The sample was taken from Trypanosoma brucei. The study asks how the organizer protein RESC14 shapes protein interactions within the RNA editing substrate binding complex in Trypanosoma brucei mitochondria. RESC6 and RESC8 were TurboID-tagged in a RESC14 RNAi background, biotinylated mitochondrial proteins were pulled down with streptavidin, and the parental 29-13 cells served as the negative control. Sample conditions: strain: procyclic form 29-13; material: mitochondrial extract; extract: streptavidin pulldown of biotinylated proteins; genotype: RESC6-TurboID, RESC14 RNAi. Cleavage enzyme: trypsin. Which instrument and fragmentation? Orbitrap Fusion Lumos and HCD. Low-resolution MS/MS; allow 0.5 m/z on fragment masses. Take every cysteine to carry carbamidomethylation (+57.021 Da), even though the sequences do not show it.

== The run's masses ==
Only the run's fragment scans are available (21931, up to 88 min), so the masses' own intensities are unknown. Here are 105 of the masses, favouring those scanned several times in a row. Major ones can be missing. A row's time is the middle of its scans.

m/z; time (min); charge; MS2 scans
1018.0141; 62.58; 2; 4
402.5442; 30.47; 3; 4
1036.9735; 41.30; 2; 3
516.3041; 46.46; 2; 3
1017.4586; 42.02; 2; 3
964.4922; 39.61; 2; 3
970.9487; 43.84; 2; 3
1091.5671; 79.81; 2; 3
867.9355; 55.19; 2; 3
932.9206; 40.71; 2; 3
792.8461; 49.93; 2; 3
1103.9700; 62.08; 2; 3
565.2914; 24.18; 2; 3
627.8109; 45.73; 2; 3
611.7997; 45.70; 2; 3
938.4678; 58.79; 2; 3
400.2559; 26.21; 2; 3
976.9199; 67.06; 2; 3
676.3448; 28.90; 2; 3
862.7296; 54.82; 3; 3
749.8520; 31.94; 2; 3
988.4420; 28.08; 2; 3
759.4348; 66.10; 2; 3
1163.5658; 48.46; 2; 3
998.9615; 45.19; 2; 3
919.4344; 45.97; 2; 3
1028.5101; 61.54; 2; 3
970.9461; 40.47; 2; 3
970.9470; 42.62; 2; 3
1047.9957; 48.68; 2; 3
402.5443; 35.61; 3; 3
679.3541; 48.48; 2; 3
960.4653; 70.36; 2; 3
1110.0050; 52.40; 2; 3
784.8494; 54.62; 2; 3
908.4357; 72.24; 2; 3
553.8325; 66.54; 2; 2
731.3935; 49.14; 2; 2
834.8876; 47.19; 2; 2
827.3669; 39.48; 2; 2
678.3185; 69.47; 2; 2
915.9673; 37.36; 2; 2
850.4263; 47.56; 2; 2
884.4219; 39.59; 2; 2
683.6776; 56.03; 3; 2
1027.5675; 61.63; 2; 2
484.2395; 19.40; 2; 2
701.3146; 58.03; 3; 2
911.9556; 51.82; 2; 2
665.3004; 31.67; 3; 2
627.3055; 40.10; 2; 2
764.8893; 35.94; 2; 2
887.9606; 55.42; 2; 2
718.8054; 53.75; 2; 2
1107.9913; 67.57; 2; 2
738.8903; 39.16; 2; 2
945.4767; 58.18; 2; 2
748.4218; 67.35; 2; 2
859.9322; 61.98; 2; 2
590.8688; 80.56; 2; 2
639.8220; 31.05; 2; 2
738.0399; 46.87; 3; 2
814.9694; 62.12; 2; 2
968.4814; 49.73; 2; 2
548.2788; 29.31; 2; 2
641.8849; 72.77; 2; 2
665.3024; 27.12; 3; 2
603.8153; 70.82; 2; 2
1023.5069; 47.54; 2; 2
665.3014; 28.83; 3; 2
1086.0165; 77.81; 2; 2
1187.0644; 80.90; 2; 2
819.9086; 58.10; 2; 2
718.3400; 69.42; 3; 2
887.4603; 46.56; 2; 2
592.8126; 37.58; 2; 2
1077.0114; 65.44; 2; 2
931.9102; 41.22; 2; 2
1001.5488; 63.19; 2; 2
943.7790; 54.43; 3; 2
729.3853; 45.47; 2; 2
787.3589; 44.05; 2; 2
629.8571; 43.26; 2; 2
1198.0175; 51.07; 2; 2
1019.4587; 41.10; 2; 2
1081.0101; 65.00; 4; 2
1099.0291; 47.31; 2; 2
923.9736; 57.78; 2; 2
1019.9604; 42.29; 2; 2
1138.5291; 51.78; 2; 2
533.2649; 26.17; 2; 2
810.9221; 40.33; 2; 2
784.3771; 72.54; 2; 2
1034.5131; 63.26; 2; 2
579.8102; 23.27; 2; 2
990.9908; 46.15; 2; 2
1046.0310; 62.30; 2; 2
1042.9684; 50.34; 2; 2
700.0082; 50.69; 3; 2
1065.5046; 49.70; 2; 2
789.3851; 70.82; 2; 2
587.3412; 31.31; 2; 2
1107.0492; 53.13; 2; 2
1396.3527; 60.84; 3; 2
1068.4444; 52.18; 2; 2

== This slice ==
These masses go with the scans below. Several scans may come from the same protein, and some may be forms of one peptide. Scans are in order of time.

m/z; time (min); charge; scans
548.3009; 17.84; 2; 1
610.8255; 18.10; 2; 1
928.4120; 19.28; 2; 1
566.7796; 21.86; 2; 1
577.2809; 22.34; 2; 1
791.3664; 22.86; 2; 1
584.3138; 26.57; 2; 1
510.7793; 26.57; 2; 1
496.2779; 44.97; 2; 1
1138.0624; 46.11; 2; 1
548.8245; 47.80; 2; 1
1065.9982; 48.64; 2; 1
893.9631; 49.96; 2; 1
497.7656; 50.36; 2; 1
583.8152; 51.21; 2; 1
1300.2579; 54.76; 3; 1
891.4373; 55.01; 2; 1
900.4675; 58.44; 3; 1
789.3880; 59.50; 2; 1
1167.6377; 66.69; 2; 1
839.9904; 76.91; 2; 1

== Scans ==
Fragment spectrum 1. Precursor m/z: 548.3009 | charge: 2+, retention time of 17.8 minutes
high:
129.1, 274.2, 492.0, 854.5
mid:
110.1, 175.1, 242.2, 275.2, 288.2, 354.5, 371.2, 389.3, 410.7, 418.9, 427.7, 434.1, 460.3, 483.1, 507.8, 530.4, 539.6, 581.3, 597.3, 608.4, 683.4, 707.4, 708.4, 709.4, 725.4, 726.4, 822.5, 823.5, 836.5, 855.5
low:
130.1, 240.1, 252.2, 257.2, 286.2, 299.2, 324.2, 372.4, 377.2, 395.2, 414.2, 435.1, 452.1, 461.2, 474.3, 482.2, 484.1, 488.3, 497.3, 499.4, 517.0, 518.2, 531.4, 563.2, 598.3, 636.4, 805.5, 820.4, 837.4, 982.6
Putative peptide: LKEQHADVR - 99%
From: Uncharacterized protein (Tb11.02.0800, Q386I2)
Ions assigned: 175.1: y1; 274.2: y2; 389.3: y3; 460.3: y4; 597.3: y5; 299.2: y5^2+; 725.4: y6; 854.5: y7; 427.7: y7^2+; 982.6: y8; 492.0: y8^2+; 242.2: b2; 371.2: b3; 499.4: b4; 636.4: b5; 822.5: b7; 257.2: y2-17; 708.4: y6-17; 836.5: y7-18; 418.9: y7-18^2+; 805.5: b7-17; 608.4: a5; 539.6: precursor-18^2+; 110.1: Imm-H; 461.2: y4 13C; 598.3: y5 13C; 726.4: y6 13C; 823.5: b7 13C; 855.5: y7 13C

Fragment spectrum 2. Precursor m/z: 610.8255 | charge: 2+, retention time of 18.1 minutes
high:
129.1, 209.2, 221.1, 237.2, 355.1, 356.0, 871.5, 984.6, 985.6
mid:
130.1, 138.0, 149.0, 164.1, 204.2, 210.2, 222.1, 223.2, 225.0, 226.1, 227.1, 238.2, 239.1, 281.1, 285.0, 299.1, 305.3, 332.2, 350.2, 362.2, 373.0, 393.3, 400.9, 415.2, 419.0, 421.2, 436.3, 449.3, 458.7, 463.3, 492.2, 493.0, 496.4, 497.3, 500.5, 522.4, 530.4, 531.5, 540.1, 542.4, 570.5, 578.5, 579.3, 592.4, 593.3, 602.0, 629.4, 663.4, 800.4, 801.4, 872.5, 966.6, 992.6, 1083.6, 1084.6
Putative peptide: HVIAHAETGTGK - 99%
From: ATP-dependent DEAD/H RNA helicase, putative (Tb11.02.4920, Q384W4)
Ions assigned: 204.2: y2; 305.3: y3; 362.2: y4; 463.3: y5; 592.4: y6; 663.4: y7; 800.4: y8; 400.9: y8^2+; 871.5: y9; 436.3: y9^2+; 984.6: y10; 493.0: y10^2+; 1083.6: y11; 542.4: y11^2+; 237.2: b2; 350.2: b3; 421.2: b4; 629.4: b6; 458.7: b9^2+; 129.1: y1-18; 966.6: y10-18; 332.2: b3-18; 209.2: a2; 393.3: a4; 530.4: a5; 602.0: precursor-18^2+; 801.4: y8 13C; 872.5: y9 13C; 985.6: y10 13C; 1084.6: y11 13C

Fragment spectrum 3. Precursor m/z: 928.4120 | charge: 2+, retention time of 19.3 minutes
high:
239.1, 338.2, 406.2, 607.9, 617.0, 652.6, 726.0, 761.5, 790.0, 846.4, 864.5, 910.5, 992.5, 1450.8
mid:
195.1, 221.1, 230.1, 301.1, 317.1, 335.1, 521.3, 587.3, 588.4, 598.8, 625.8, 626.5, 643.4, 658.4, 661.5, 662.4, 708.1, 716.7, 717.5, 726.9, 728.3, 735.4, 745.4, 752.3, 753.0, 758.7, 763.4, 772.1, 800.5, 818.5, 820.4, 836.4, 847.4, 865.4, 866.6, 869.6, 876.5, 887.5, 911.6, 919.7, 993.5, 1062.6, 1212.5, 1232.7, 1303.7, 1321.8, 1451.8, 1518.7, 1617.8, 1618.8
Putative peptide: THVNSSHTPTTSAEAGGDS - 99%
From: RNA editing associated helicase 2 (REH2, Q581T1)
Ions assigned: 335.1: y4; 406.2: y5; 992.5: y11; 1518.7: y16; 239.1: b2; 338.2: b3; 626.5: b6; 763.4: b7; 864.5: b8; 1062.6: b10; 1321.8: b13; 661.5: b13^2+; 1450.8: b14; 726.0: b14^2+; 761.5: b15^2+; 790.0: b16^2+; 818.5: b17^2+; 317.1: y4-18; 1212.5: y13-18; 521.3: b5-18; 745.4: b7-18; 846.4: b8-18; 1232.7: b12-18; 1303.7: b13-18; 652.6: b13-18^2+; 735.4: a7; 836.4: a8; 221.1: y2 or b2-18; 1617.8: y17 or b17-18; 919.7: precursor-18^2+; 865.4: b8 13C; 993.5: y11 13C; 1451.8: b14 13C

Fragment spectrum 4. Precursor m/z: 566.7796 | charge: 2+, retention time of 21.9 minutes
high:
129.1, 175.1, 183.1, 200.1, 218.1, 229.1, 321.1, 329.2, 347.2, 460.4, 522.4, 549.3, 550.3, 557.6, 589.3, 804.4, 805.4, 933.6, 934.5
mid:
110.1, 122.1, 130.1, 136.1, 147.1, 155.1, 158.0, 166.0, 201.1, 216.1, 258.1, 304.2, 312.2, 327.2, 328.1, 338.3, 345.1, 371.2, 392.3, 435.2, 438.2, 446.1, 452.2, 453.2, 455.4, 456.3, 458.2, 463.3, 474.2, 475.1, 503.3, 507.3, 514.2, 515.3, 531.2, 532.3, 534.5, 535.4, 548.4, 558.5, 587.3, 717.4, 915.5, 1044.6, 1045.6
Putative peptide: AQESQELEAK - 99%
From: RNA editing associated helicase 2 (REH2, Q581T1)
Ions assigned: 147.1: y1; 218.1: y2; 347.2: y3; 460.4: y4; 589.3: y5; 717.4: y6; 804.4: y7; 933.6: y8; 200.1: b2; 329.2: b3; 915.5: b8; 129.1: y1-18; 183.1: b2-17; 312.2: b3-17; 557.6: precursor-18^2+; 805.4: y7 13C; 934.5: y8 13C

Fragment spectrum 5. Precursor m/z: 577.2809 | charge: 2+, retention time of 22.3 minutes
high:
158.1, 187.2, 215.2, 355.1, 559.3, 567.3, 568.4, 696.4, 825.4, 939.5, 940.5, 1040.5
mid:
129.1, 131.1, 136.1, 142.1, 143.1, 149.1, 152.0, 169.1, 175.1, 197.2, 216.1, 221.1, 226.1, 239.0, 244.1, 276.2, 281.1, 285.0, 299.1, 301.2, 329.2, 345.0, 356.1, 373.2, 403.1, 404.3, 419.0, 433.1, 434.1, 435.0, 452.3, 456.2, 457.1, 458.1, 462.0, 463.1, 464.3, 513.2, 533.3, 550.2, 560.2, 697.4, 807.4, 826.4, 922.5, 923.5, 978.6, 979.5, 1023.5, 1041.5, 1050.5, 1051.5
Putative peptide: LTNEEYQTR - 99%
From: RNA editing associated helicase 2 (REH2, Q581T1)
Ions assigned: 175.1: y1; 276.2: y2; 404.3: y3; 567.3: y4; 696.4: y5; 825.4: y6; 939.5: y7; 1040.5: y8; 215.2: b2; 329.2: b3; 550.2: y4-17; 807.4: y6-18; 1023.5: y8-17; 197.2: b2-18; 187.2: a2; 301.2: a3; 559.3: a5; 136.1: Imm-Y; 697.4: y5 13C; 826.4: y6 13C; 940.5: y7 13C; 1041.5: y8 13C

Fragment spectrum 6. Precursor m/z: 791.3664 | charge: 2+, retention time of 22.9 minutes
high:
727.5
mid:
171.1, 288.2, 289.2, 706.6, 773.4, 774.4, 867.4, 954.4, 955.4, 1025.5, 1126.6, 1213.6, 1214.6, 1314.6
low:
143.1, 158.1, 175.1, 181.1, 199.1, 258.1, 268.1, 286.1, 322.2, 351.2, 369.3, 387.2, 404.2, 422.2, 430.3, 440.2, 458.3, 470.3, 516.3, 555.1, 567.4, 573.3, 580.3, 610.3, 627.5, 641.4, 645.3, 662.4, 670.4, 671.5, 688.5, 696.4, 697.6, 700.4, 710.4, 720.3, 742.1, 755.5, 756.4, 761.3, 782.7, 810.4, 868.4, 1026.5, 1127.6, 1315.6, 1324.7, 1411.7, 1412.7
Putative peptide: VAPTSTASGNEYDNR - 99%
From: Uncharacterized protein (Tb11.02.0800, Q386I2)
Ions assigned: 175.1: y1; 289.2: y2; 404.2: y3; 567.4: y4; 696.4: y5; 810.4: y6; 867.4: y7; 954.4: y8; 1025.5: y9; 1126.6: y10; 1213.6: y11; 1314.6: y12; 1411.7: y13; 706.6: y13^2+; 171.1: b2; 268.1: b3; 369.3: b4; 387.2: y3-17; 351.2: b4-18; 610.3: b7-18; 755.5: b9-17; 143.1: a2; 756.4: b9-17 13C; 955.4: y8 13C; 1026.5: y9 13C; 1127.6: y10 13C; 1214.6: y11 13C; 1315.6: y12 13C; 1412.7: y13 13C

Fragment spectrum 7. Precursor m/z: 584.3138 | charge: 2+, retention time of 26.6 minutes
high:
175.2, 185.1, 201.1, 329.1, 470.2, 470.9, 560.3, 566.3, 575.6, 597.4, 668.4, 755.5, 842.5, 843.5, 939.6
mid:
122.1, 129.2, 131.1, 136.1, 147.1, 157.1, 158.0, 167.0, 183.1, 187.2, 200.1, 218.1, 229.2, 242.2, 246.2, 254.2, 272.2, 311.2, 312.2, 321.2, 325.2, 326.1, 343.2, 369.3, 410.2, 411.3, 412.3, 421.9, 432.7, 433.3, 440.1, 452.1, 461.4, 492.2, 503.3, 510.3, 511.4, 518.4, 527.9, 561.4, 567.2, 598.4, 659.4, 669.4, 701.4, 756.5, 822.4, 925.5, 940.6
Putative peptide: LDPSSASVVHR - 99%
From: RNA editing associated helicase 2 (REH2, Q581T1)
Ions assigned: 175.2: y1; 312.2: y2; 411.3: y3; 510.3: y4; 597.4: y5; 668.4: y6; 755.5: y7; 842.5: y8; 421.9: y8^2+; 939.6: y9; 470.2: y9^2+; 527.9: y10^2+; 229.2: b2; 201.1: a2; 575.6: precursor-18^2+; 412.3: y3 13C; 511.4: y4 13C; 598.4: y5 13C; 669.4: y6 13C; 756.5: y7 13C; 843.5: y8 13C; 940.6: y9 13C

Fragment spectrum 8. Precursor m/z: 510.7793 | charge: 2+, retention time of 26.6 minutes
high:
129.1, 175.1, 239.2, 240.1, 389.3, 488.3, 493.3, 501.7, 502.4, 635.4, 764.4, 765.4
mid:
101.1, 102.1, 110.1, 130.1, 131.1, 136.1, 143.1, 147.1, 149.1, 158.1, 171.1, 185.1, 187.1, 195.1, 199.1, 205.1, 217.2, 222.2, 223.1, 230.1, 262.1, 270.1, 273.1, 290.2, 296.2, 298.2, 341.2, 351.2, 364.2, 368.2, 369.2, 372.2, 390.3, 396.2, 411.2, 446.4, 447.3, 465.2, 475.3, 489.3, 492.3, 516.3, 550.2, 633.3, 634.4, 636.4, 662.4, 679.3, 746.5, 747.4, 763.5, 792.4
Putative peptide: QKEFVVDR - 99%
From: Hydroxymethylglutaryl-CoA synthase (Tb08.11J15.640, Q57YL2)
Ions assigned: 175.1: y1; 290.2: y2; 389.3: y3; 488.3: y4; 635.4: y5; 764.4: y6; 273.1: y2-17; 372.2: y3-17; 746.5: y6-18; 239.2: b2-18; 368.2: b3-18; 369.2: b3-17; 516.3: b4-17; 101.1: a1; 501.7: precursor-18^2+; 390.3: y3 13C; 489.3: y4 13C; 636.4: y5 13C; 765.4: y6 13C

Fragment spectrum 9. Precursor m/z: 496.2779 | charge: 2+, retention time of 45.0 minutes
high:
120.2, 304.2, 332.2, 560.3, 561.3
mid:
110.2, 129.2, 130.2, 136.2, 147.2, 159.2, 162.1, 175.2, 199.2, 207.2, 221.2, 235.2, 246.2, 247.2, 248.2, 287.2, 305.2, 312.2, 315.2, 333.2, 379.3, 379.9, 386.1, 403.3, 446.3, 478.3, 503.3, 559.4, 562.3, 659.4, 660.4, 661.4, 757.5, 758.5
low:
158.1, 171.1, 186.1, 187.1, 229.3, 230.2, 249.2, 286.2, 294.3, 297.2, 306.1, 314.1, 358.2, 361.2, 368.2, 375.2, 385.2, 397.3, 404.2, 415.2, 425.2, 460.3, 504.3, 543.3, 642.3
Putative peptide: FSPTLLGEK - 98%
From: ATP-dependent DEAD/H RNA helicase, putative (Tb11.02.4920, Q384W4)
Ions assigned: 147.2: y1; 333.2: y3; 446.3: y4; 559.4: y5; 660.4: y6; 757.5: y7; 379.3: y7^2+; 235.2: b2; 332.2: b3; 659.4: b6; 314.1: b3-18; 415.2: b4-18; 207.2: a2; 304.2: a3; 661.4: y6 13C; 758.5: y7 13C

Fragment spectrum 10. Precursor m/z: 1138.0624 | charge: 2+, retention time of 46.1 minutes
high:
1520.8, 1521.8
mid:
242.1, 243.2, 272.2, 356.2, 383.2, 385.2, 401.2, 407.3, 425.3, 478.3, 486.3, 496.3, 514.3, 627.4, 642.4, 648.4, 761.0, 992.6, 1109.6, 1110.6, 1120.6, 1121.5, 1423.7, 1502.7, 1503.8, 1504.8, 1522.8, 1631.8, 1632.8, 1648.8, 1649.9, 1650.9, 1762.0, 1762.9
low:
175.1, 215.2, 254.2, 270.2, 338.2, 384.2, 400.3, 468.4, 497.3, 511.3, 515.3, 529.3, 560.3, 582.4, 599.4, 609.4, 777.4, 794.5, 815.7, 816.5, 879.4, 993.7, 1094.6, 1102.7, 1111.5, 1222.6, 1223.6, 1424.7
Putative peptide: ELISALQPSNTENTEGSTVER - 99%
From: Uncharacterized protein (Tb11.02.0800, Q386I2)
Ions assigned: 175.1: y1; 648.4: y6; 777.4: y7; 992.6: y9; 1222.6: y11; 1423.7: y13; 1520.8: y14; 761.0: y14^2+; 1648.8: y15; 1762.0: y16; 243.2: b2; 356.2: b3; 514.3: b5; 627.4: b6; 385.2: y3-18; 1502.7: y14-18; 1503.8: y14-17; 1631.8: y15-17; 338.2: b3-18; 425.3: b4-18; 496.3: b5-18; 609.4: b6-18; 215.2: a2; 599.4: a6; 515.3: b5 13C; 993.7: y9 13C; 1223.6: y11 13C; 1424.7: y13 13C; 1504.8: y14-17 13C; 1521.8: y14 13C; 1632.8: y15-17 13C; 1649.9: y15 13C; 1762.9: y16 13C

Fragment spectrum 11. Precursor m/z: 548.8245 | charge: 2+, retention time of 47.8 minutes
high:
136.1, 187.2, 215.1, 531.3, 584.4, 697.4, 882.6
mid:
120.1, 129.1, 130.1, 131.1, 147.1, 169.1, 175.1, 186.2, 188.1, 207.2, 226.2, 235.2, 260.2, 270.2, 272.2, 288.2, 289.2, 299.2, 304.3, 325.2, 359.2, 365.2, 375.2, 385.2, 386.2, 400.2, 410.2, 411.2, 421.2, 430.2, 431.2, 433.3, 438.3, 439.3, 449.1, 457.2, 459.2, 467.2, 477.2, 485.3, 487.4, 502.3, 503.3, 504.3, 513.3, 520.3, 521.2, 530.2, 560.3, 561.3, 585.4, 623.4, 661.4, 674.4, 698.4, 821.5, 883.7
Putative peptide: DVGQLPQVIK - 99%
From: Uncharacterized protein (Tb11.02.0800, Q386I2)
Ions assigned: 147.1: y1; 260.2: y2; 359.2: y3; 487.4: y4; 584.4: y5; 697.4: y6; 882.6: y8; 215.1: b2; 272.2: b3; 400.2: b4; 513.3: b5; 129.1: y1-18; 187.2: a2; 485.3: a5; 585.4: y5 13C; 698.4: y6 13C; 883.7: y8 13C

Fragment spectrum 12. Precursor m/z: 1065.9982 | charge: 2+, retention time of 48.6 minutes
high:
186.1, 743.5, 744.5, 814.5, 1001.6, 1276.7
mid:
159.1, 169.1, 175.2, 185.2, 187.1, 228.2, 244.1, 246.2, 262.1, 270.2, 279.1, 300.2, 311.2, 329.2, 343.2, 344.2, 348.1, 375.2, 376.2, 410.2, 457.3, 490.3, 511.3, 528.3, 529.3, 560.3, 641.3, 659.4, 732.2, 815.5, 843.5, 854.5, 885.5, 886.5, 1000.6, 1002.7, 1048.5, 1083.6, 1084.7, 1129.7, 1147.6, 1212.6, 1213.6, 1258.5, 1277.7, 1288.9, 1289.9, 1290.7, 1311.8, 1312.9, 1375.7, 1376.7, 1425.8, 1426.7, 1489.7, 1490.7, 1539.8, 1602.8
Putative peptide: GQ(deam)VGGEINVEM(ox)DAAPGVDLSR - 35%; else GQVGGEIN(deam)VEM(ox)DAAPGVDLSR - 35%; else GQVGGEINVEM(ox)DAAPGVDLSR with an M+1 precursor - 15%
From: Keratin, type I cytoskeletal 17 (KRT17, Q04695, Homo sapiens) (or a close relative), a common contaminant
Ions assigned under the best match: 175.2: y1; 262.1: y2; 375.2: y3; 490.3: y4; 743.5: y7; 814.5: y8; 885.5: y9; 1000.6: y10; 1147.6: y11; 1276.7: y12; 1375.7: y13; 1489.7: y14; 1602.8: y15; 187.1: b2; 343.2: b4; 529.3: b6; 244.1: y2-18; 1258.5: y12-18; 169.1: b2-18; 511.3: b6-18; 159.1: a2; 744.5: y7 13C; 815.5: y8 13C; 886.5: y9 13C; 1277.7: y12 13C; 1376.7: y13 13C; 1490.7: y14 13C

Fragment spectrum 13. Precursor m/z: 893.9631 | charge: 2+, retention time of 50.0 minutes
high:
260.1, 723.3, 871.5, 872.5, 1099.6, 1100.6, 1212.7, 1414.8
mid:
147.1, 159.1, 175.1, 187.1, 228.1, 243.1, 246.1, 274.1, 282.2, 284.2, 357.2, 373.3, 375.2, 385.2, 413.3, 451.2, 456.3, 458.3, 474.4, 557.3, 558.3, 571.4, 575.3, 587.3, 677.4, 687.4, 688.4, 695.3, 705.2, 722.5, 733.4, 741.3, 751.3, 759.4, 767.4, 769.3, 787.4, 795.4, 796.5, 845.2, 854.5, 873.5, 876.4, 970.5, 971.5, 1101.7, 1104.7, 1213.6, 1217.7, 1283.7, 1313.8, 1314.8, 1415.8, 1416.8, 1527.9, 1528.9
Putative peptide: VCLTTIEVPGHEYLR - 99%
From: RNA editing associated helicase 2 (REH2, Q581T1)
Ions assigned: 175.1: y1; 451.2: y3; 871.5: y7; 970.5: y8; 1099.6: y9; 1212.7: y10; 1313.8: y11; 1414.8: y12; 1527.9: y13; 260.1: b2; 373.3: b3; 474.4: b4; 575.3: b5; 688.4: b6; 854.5: y7-17; 456.3: b4-18; 557.3: b5-18; 872.5: y7 13C; 1100.6: y9 13C; 1213.6: y10 13C; 1314.8: y11 13C; 1415.8: y12 13C; 1528.9: y13 13C

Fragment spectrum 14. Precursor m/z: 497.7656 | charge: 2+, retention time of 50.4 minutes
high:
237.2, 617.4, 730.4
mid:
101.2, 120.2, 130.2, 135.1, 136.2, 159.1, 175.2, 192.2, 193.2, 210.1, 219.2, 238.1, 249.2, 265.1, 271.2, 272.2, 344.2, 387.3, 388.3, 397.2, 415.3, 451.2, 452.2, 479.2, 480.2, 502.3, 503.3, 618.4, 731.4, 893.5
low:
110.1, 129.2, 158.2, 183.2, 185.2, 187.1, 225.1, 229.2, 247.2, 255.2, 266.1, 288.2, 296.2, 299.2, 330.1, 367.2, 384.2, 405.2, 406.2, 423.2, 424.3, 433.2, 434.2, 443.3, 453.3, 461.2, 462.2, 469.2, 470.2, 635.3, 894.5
Putative peptide: TYLDDVLR - 99%
From: Uncharacterized protein (Tb11.02.0800, Q386I2)
Ions assigned: 175.2: y1; 288.2: y2; 387.3: y3; 502.3: y4; 617.4: y5; 730.4: y6; 893.5: y7; 265.1: b2; 158.2: y1-17; 271.2: y2-17; 247.2: b2-18; 237.2: a2; 136.2: Imm-Y; 388.3: y3 13C; 503.3: y4 13C; 618.4: y5 13C; 731.4: y6 13C; 894.5: y7 13C

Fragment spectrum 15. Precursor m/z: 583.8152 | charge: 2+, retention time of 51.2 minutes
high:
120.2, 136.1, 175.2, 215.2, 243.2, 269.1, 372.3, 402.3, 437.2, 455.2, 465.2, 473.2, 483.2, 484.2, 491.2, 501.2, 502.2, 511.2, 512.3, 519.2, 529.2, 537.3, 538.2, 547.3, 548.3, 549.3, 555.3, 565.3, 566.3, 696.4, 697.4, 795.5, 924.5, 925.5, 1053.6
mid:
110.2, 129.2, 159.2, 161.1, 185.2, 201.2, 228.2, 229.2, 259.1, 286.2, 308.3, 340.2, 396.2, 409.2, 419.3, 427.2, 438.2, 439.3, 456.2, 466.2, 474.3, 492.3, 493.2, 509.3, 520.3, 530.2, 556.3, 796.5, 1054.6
Putative peptide: IEEVFFVQR - 99%
From: RNA editing associated helicase 2 (REH2, Q581T1)
Ions assigned: 175.2: y1; 402.3: y3; 549.3: y4; 696.4: y5; 795.5: y6; 924.5: y7; 1053.6: y8; 243.2: b2; 372.3: b3; 286.2: y2-17; 215.2: a2; 120.2: Imm-F; 697.4: y5 13C; 796.5: y6 13C; 925.5: y7 13C; 1054.6: y8 13C

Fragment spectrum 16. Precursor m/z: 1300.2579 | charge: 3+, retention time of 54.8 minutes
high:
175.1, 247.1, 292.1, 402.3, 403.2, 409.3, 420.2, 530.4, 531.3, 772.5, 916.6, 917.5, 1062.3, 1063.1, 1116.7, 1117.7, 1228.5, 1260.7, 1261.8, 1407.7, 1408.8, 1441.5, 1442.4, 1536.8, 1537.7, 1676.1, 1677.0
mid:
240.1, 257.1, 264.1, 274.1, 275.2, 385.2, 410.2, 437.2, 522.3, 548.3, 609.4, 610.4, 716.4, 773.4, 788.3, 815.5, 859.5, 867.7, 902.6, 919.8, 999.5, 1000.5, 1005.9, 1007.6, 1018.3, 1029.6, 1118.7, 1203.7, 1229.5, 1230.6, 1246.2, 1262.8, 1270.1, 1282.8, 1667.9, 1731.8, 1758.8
Putative peptide: QYQQPLGSDGCGVQEQPTDCIEFGSSLGSYSLPHR with an M+1 precursor - 85%
From: Monooxygenase, putative (Tb07.10C21.130, Q582J7)
Ions assigned: 175.1: y1; 409.3: y3; 522.3: y4; 609.4: y5; 772.5: y6; 859.5: y7; 916.6: y8; 1029.6: y9; 1116.7: y10; 1203.7: y11; 1260.7: y12; 1407.7: y13; 1536.8: y14; 1062.3: y19^2+; 1441.5: y26^2+; 1676.1: y31^2+; 292.1: b2; 420.2: b3; 548.3: b4; 815.5: b7; 902.6: b8; 1246.2: b22^2+; 274.1: b2-18; 402.3: b3-18; 403.2: b3-17; 530.4: b4-18; 531.3: b4-17; 1000.5: b9-17; 1758.8: b16-17; 264.1: a2; 999.5: b9-18 or y27^3+; 410.2: y3 13C; 917.5: y8 13C; 1117.7: y10 13C; 1261.8: y12 13C; 1408.8: y13 13C; 1537.7: y14 13C

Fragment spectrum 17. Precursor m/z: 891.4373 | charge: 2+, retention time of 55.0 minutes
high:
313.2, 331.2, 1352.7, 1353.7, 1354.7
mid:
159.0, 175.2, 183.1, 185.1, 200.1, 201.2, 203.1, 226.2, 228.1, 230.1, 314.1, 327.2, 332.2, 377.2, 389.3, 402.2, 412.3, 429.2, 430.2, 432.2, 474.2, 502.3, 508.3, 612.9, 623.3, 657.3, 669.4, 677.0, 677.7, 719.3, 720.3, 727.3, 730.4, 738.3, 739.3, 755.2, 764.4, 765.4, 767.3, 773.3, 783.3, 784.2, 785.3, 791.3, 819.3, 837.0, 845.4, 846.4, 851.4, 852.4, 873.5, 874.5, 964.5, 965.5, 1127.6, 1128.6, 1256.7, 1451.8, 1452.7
Putative peptide: TTQVPQYILDDMTEK - 99%
From: RNA editing associated helicase 2 (REH2, Q581T1)
Ions assigned: 377.2: y3; 508.3: y4; 623.3: y5; 738.3: y6; 851.4: y7; 964.5: y8; 1127.6: y9; 1352.7: y11; 677.0: y11^2+; 1451.8: y12; 203.1: b2; 331.2: b3; 430.2: b4; 185.1: b2-18; 313.2: b3-18; 412.3: b4-18; 1256.7: b11-18; 175.2: a2; 402.2: a4; 852.4: y7 13C; 965.5: y8 13C; 1128.6: y9 13C; 1353.7: y11 13C; 1452.7: y12 13C

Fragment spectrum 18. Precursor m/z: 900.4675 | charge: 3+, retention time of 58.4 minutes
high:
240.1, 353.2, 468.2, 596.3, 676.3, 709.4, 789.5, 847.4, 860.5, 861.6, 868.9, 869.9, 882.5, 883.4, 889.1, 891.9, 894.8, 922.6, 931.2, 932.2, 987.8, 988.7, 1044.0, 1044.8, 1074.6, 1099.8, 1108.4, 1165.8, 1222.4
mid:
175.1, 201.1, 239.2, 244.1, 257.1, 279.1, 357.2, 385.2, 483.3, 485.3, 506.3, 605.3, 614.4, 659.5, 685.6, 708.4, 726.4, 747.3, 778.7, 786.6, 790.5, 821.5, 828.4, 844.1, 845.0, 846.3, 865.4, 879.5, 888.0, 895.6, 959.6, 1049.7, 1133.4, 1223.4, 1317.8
Putative peptide: QQLDQLLSSNQQNKDVALAVEAMR - 99%
From: Uncharacterized protein (Tb11.02.0800, Q386I2)
Ions assigned: 175.1: y1; 506.3: y4; 605.3: y5; 676.3: y6; 789.5: y7; 860.5: y8; 959.6: y9; 1074.6: y10; 844.1: y15^2+; 931.2: y17^2+; 987.8: y18^2+; 1044.0: y19^2+; 1108.4: y20^2+; 1165.8: y21^2+; 1222.4: y22^2+; 257.1: b2; 485.3: b4; 726.4: b6; 239.2: b2-18; 353.2: b3-17; 468.2: b4-17; 596.3: b5-17; 708.4: b6-18; 709.4: b6-17; 821.5: b7-18; 894.8: precursor-18^3+; 790.5: y7 13C

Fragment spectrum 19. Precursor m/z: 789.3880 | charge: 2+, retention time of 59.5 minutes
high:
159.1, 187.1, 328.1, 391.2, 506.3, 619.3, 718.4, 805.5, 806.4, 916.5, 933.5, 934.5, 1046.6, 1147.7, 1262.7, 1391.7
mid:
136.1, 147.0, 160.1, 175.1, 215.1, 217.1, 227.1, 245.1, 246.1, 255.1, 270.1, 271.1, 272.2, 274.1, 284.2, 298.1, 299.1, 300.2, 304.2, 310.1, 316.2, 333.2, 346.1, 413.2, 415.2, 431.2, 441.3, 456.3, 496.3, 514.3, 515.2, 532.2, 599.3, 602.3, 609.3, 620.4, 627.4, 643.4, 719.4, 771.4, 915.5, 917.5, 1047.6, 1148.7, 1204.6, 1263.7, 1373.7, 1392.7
Putative peptide: SVEDTLQSVLDSER - 99%
From: Uncharacterized protein (Tb11.02.0800, Q386I2)
Ions assigned: 175.1: y1; 304.2: y2; 391.2: y3; 506.3: y4; 619.3: y5; 718.4: y6; 805.5: y7; 933.5: y8; 1046.6: y9; 1147.7: y10; 1262.7: y11; 1391.7: y12; 187.1: b2; 316.2: b3; 431.2: b4; 532.2: b5; 602.3: y5-17; 915.5: y8-18; 916.5: y8-17; 1373.7: y12-18; 298.1: b3-18; 413.2: b4-18; 514.3: b5-18; 627.4: b6-18; 159.1: a2; 515.2: b5-18 13C; 620.4: y5 13C; 719.4: y6 13C; 806.4: y7 13C; 917.5: y8-17 13C; 934.5: y8 13C; 1047.6: y9 13C; 1148.7: y10 13C; 1263.7: y11 13C; 1392.7: y12 13C

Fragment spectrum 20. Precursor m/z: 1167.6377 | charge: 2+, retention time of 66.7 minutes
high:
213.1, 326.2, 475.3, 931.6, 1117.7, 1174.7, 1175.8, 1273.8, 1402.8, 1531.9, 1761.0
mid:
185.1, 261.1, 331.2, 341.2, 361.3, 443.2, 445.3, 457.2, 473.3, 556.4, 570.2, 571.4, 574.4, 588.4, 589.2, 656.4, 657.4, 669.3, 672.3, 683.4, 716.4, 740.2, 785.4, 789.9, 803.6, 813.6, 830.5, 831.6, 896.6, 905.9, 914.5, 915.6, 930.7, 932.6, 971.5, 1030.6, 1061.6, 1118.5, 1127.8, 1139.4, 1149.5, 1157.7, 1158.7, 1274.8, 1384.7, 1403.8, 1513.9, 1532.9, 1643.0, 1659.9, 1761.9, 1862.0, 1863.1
Putative peptide: VLLFTTQEEVGSVTNQLNTLK - 99%
From: ATP-dependent DEAD/H RNA helicase, putative (Tb11.02.4920, Q384W4)
Ions assigned: 361.3: y3; 475.3: y4; 588.4: y5; 716.4: y6; 830.5: y7; 931.6: y8; 1030.6: y9; 1117.7: y10; 1174.7: y11; 1273.8: y12; 1402.8: y13; 1531.9: y14; 1659.9: y15; 1761.0: y16; 1862.0: y17; 213.1: b2; 326.2: b3; 473.3: b4; 574.4: b5; 803.6: b7; 1061.6: b9; 457.2: y4-18; 571.4: y5-17; 813.6: y7-17; 1157.7: y11-17; 1384.7: y13-18; 1513.9: y14-18; 1643.0: y15-17; 556.4: b5-18; 657.4: b6-18; 785.4: b7-18; 185.1: a2; 445.3: a4; 914.5: b8-18 or y8-17; 831.6: y7 13C; 1118.5: y10 13C; 1175.8: y11 13C; 1274.8: y12 13C; 1532.9: y14 13C; 1761.9: y16 13C; 1863.1: y17 13C

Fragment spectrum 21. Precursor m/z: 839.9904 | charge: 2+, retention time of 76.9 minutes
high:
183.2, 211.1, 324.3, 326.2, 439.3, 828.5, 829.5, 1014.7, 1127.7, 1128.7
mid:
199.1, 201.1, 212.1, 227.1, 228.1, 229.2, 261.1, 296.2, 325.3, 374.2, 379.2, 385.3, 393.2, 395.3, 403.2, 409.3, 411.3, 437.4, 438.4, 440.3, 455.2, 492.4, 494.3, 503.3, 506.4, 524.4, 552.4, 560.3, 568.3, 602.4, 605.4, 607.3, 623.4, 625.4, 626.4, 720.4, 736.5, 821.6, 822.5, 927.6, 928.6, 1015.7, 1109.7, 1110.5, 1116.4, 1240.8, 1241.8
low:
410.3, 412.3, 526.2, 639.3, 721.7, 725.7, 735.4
Putative peptide: DIPLIISVPEVELGGK - 99%
From: Monooxygenase, putative (Tb07.10C21.130, Q582J7)
Ions assigned: 261.1: y3; 374.2: y4; 503.3: y5; 602.4: y6; 828.5: y8; 927.6: y9; 1014.7: y10; 1127.7: y11; 1240.8: y12; 229.2: b2; 326.2: b3; 439.3: b4; 552.4: b5; 1109.7: y11-18; 211.1: b2-18; 735.4: b7-17; 201.1: a2; 411.3: a4; 524.4: a5; 440.3: b4 13C; 829.5: y8 13C; 928.6: y9 13C; 1015.7: y10 13C; 1128.7: y11 13C; 1241.8: y12 13C

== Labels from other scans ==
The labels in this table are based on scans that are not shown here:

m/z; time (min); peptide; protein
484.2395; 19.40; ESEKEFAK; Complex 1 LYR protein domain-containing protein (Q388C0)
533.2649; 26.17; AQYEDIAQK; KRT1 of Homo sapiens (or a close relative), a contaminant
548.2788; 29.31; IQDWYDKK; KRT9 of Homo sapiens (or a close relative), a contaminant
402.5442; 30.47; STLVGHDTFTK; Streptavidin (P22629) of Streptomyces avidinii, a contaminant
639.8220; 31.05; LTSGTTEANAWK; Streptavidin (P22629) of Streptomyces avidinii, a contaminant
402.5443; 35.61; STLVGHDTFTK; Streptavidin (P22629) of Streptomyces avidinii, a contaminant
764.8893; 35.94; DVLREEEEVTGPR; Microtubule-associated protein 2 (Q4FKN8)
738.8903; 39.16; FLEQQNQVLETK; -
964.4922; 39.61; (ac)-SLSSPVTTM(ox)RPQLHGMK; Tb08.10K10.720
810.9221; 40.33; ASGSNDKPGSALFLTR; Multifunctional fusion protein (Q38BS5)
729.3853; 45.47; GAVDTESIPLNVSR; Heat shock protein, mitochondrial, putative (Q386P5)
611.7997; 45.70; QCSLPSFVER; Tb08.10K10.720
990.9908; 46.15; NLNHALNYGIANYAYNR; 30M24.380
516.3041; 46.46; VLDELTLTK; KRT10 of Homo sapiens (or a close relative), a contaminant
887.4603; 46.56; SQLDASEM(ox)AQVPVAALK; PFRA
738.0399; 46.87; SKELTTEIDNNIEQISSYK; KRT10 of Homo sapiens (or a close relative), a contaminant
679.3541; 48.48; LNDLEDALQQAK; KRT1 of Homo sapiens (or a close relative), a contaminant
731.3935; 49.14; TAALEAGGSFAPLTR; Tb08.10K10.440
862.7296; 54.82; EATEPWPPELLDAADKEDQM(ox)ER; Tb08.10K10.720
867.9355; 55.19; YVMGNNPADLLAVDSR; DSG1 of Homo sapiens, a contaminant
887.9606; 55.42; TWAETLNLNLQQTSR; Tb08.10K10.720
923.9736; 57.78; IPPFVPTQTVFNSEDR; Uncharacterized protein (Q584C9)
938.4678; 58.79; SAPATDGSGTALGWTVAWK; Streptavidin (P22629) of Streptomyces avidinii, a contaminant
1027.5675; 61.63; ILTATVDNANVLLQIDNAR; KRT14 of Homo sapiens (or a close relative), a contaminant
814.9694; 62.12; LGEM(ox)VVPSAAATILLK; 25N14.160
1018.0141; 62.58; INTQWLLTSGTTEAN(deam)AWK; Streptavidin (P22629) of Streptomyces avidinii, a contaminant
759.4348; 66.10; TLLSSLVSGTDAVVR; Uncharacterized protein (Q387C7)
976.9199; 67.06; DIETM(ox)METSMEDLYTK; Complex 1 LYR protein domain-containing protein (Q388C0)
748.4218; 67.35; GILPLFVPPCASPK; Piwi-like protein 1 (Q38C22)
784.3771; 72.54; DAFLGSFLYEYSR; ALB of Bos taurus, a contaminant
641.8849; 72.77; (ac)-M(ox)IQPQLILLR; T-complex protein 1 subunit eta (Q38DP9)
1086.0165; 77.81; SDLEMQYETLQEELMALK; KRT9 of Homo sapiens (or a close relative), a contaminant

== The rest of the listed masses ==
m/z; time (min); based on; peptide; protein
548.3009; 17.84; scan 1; LKEQHADVR; Uncharacterized protein (Q386I2)
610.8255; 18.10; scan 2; HVIAHAETGTGK; ATP-dependent DEAD/H RNA helicase, putative (Q384W4)
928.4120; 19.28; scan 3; THVNSSHTPTTSAEAGGDS; REH2
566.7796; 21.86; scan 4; AQESQELEAK; REH2
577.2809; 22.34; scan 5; LTNEEYQTR; REH2
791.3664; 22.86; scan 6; VAPTSTASGNEYDNR; Uncharacterized protein (Q386I2)
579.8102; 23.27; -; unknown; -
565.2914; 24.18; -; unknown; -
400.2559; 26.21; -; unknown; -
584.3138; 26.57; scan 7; LDPSSASVVHR; REH2
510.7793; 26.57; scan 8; QKEFVVDR; Tb08.11J15.640
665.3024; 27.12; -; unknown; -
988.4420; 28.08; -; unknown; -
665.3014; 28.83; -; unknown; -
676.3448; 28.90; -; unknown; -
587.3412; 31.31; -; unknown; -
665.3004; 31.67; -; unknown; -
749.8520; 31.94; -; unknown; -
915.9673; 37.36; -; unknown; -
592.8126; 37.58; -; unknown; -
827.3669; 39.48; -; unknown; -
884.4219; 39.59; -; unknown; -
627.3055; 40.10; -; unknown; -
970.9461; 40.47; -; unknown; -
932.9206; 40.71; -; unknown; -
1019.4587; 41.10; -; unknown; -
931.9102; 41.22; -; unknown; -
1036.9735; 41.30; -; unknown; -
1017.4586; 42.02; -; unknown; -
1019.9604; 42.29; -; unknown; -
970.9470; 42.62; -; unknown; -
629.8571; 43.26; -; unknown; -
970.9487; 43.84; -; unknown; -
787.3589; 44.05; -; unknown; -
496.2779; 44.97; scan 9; FSPTLLGEK; ATP-dependent DEAD/H RNA helicase, putative (Q384W4)
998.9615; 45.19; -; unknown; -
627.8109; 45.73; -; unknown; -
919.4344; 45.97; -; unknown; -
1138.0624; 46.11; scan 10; ELISALQPSNTENTEGSTVER; Uncharacterized protein (Q386I2)
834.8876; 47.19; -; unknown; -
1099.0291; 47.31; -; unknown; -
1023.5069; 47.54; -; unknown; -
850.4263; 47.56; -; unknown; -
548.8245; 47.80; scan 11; DVGQLPQVIK; Uncharacterized protein (Q386I2)
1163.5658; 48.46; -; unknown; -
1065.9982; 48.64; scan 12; GQ(deam)VGGEINVEM(ox)DAAPGVDLSR (modification uncertain); KRT17 of Homo sapiens (or a close relative), a contaminant
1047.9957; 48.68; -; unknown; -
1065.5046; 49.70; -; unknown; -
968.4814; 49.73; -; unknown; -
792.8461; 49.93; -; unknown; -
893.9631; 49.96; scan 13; VCLTTIEVPGHEYLR; REH2
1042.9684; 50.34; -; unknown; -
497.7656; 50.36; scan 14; TYLDDVLR; Uncharacterized protein (Q386I2)
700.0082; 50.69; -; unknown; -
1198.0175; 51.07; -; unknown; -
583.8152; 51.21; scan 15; IEEVFFVQR; REH2
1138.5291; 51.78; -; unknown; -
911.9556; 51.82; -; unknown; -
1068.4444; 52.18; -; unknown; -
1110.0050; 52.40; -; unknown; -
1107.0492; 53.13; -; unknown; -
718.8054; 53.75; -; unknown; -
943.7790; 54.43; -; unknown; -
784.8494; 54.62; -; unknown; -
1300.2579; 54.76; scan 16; QYQQPLGSDGCGVQEQPTDCIEFGSSLGSYSLPHR with an M+1 precursor; Tb07.10C21.130
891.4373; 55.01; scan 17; TTQVPQYILDDMTEK; REH2
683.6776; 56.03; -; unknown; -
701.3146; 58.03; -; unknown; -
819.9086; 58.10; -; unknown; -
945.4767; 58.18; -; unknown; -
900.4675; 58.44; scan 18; QQLDQLLSSNQQNKDVALAVEAMR; Uncharacterized protein (Q386I2)
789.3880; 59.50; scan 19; SVEDTLQSVLDSER; Uncharacterized protein (Q386I2)
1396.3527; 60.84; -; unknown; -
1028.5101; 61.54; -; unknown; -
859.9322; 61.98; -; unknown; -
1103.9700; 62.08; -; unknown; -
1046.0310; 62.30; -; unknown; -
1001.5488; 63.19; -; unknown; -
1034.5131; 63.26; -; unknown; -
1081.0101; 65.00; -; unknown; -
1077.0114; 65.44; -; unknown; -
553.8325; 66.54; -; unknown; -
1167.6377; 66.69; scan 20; VLLFTTQEEVGSVTNQLNTLK; ATP-dependent DEAD/H RNA helicase, putative (Q384W4)
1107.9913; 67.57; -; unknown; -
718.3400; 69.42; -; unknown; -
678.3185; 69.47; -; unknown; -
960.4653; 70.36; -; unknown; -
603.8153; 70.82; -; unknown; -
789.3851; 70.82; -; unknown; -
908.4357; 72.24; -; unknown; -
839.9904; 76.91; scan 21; DIPLIISVPEVELGGK; Tb07.10C21.130
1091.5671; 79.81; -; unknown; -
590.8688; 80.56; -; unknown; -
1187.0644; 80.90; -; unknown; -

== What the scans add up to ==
- Scans 1, 6, 10, 11, 14, 18 and 19: 7 peptides of Uncharacterized protein (Tb11.02.0800, Q386I2). These scans cover residues 212-221, 409-429, 460-468, 577-591, 680-687, 835-848 and 939-962 of its 1501 residues.
- Scans 2, 9 and 20: 3 peptides of ATP-dependent DEAD/H RNA helicase, putative (Tb11.02.4920, Q384W4). These scans cover residues 137-148, 236-244 and 366-386 of its 550 residues.
- Scans 3, 4, 5, 7, 13, 15 and 17: 7 peptides of RNA editing associated helicase 2 (REH2, Q581T1). These scans cover residues 660-668, 1056-1070, 1308-1317, 1322-1330, 1368-1382, 1989-1999 and 2149-2167 of its 2167 residues.
- Scans 16 and 21: 2 peptides of Monooxygenase, putative (Tb07.10C21.130, Q582J7). These scans cover residues 193-227 and 355-370 of its 515 residues.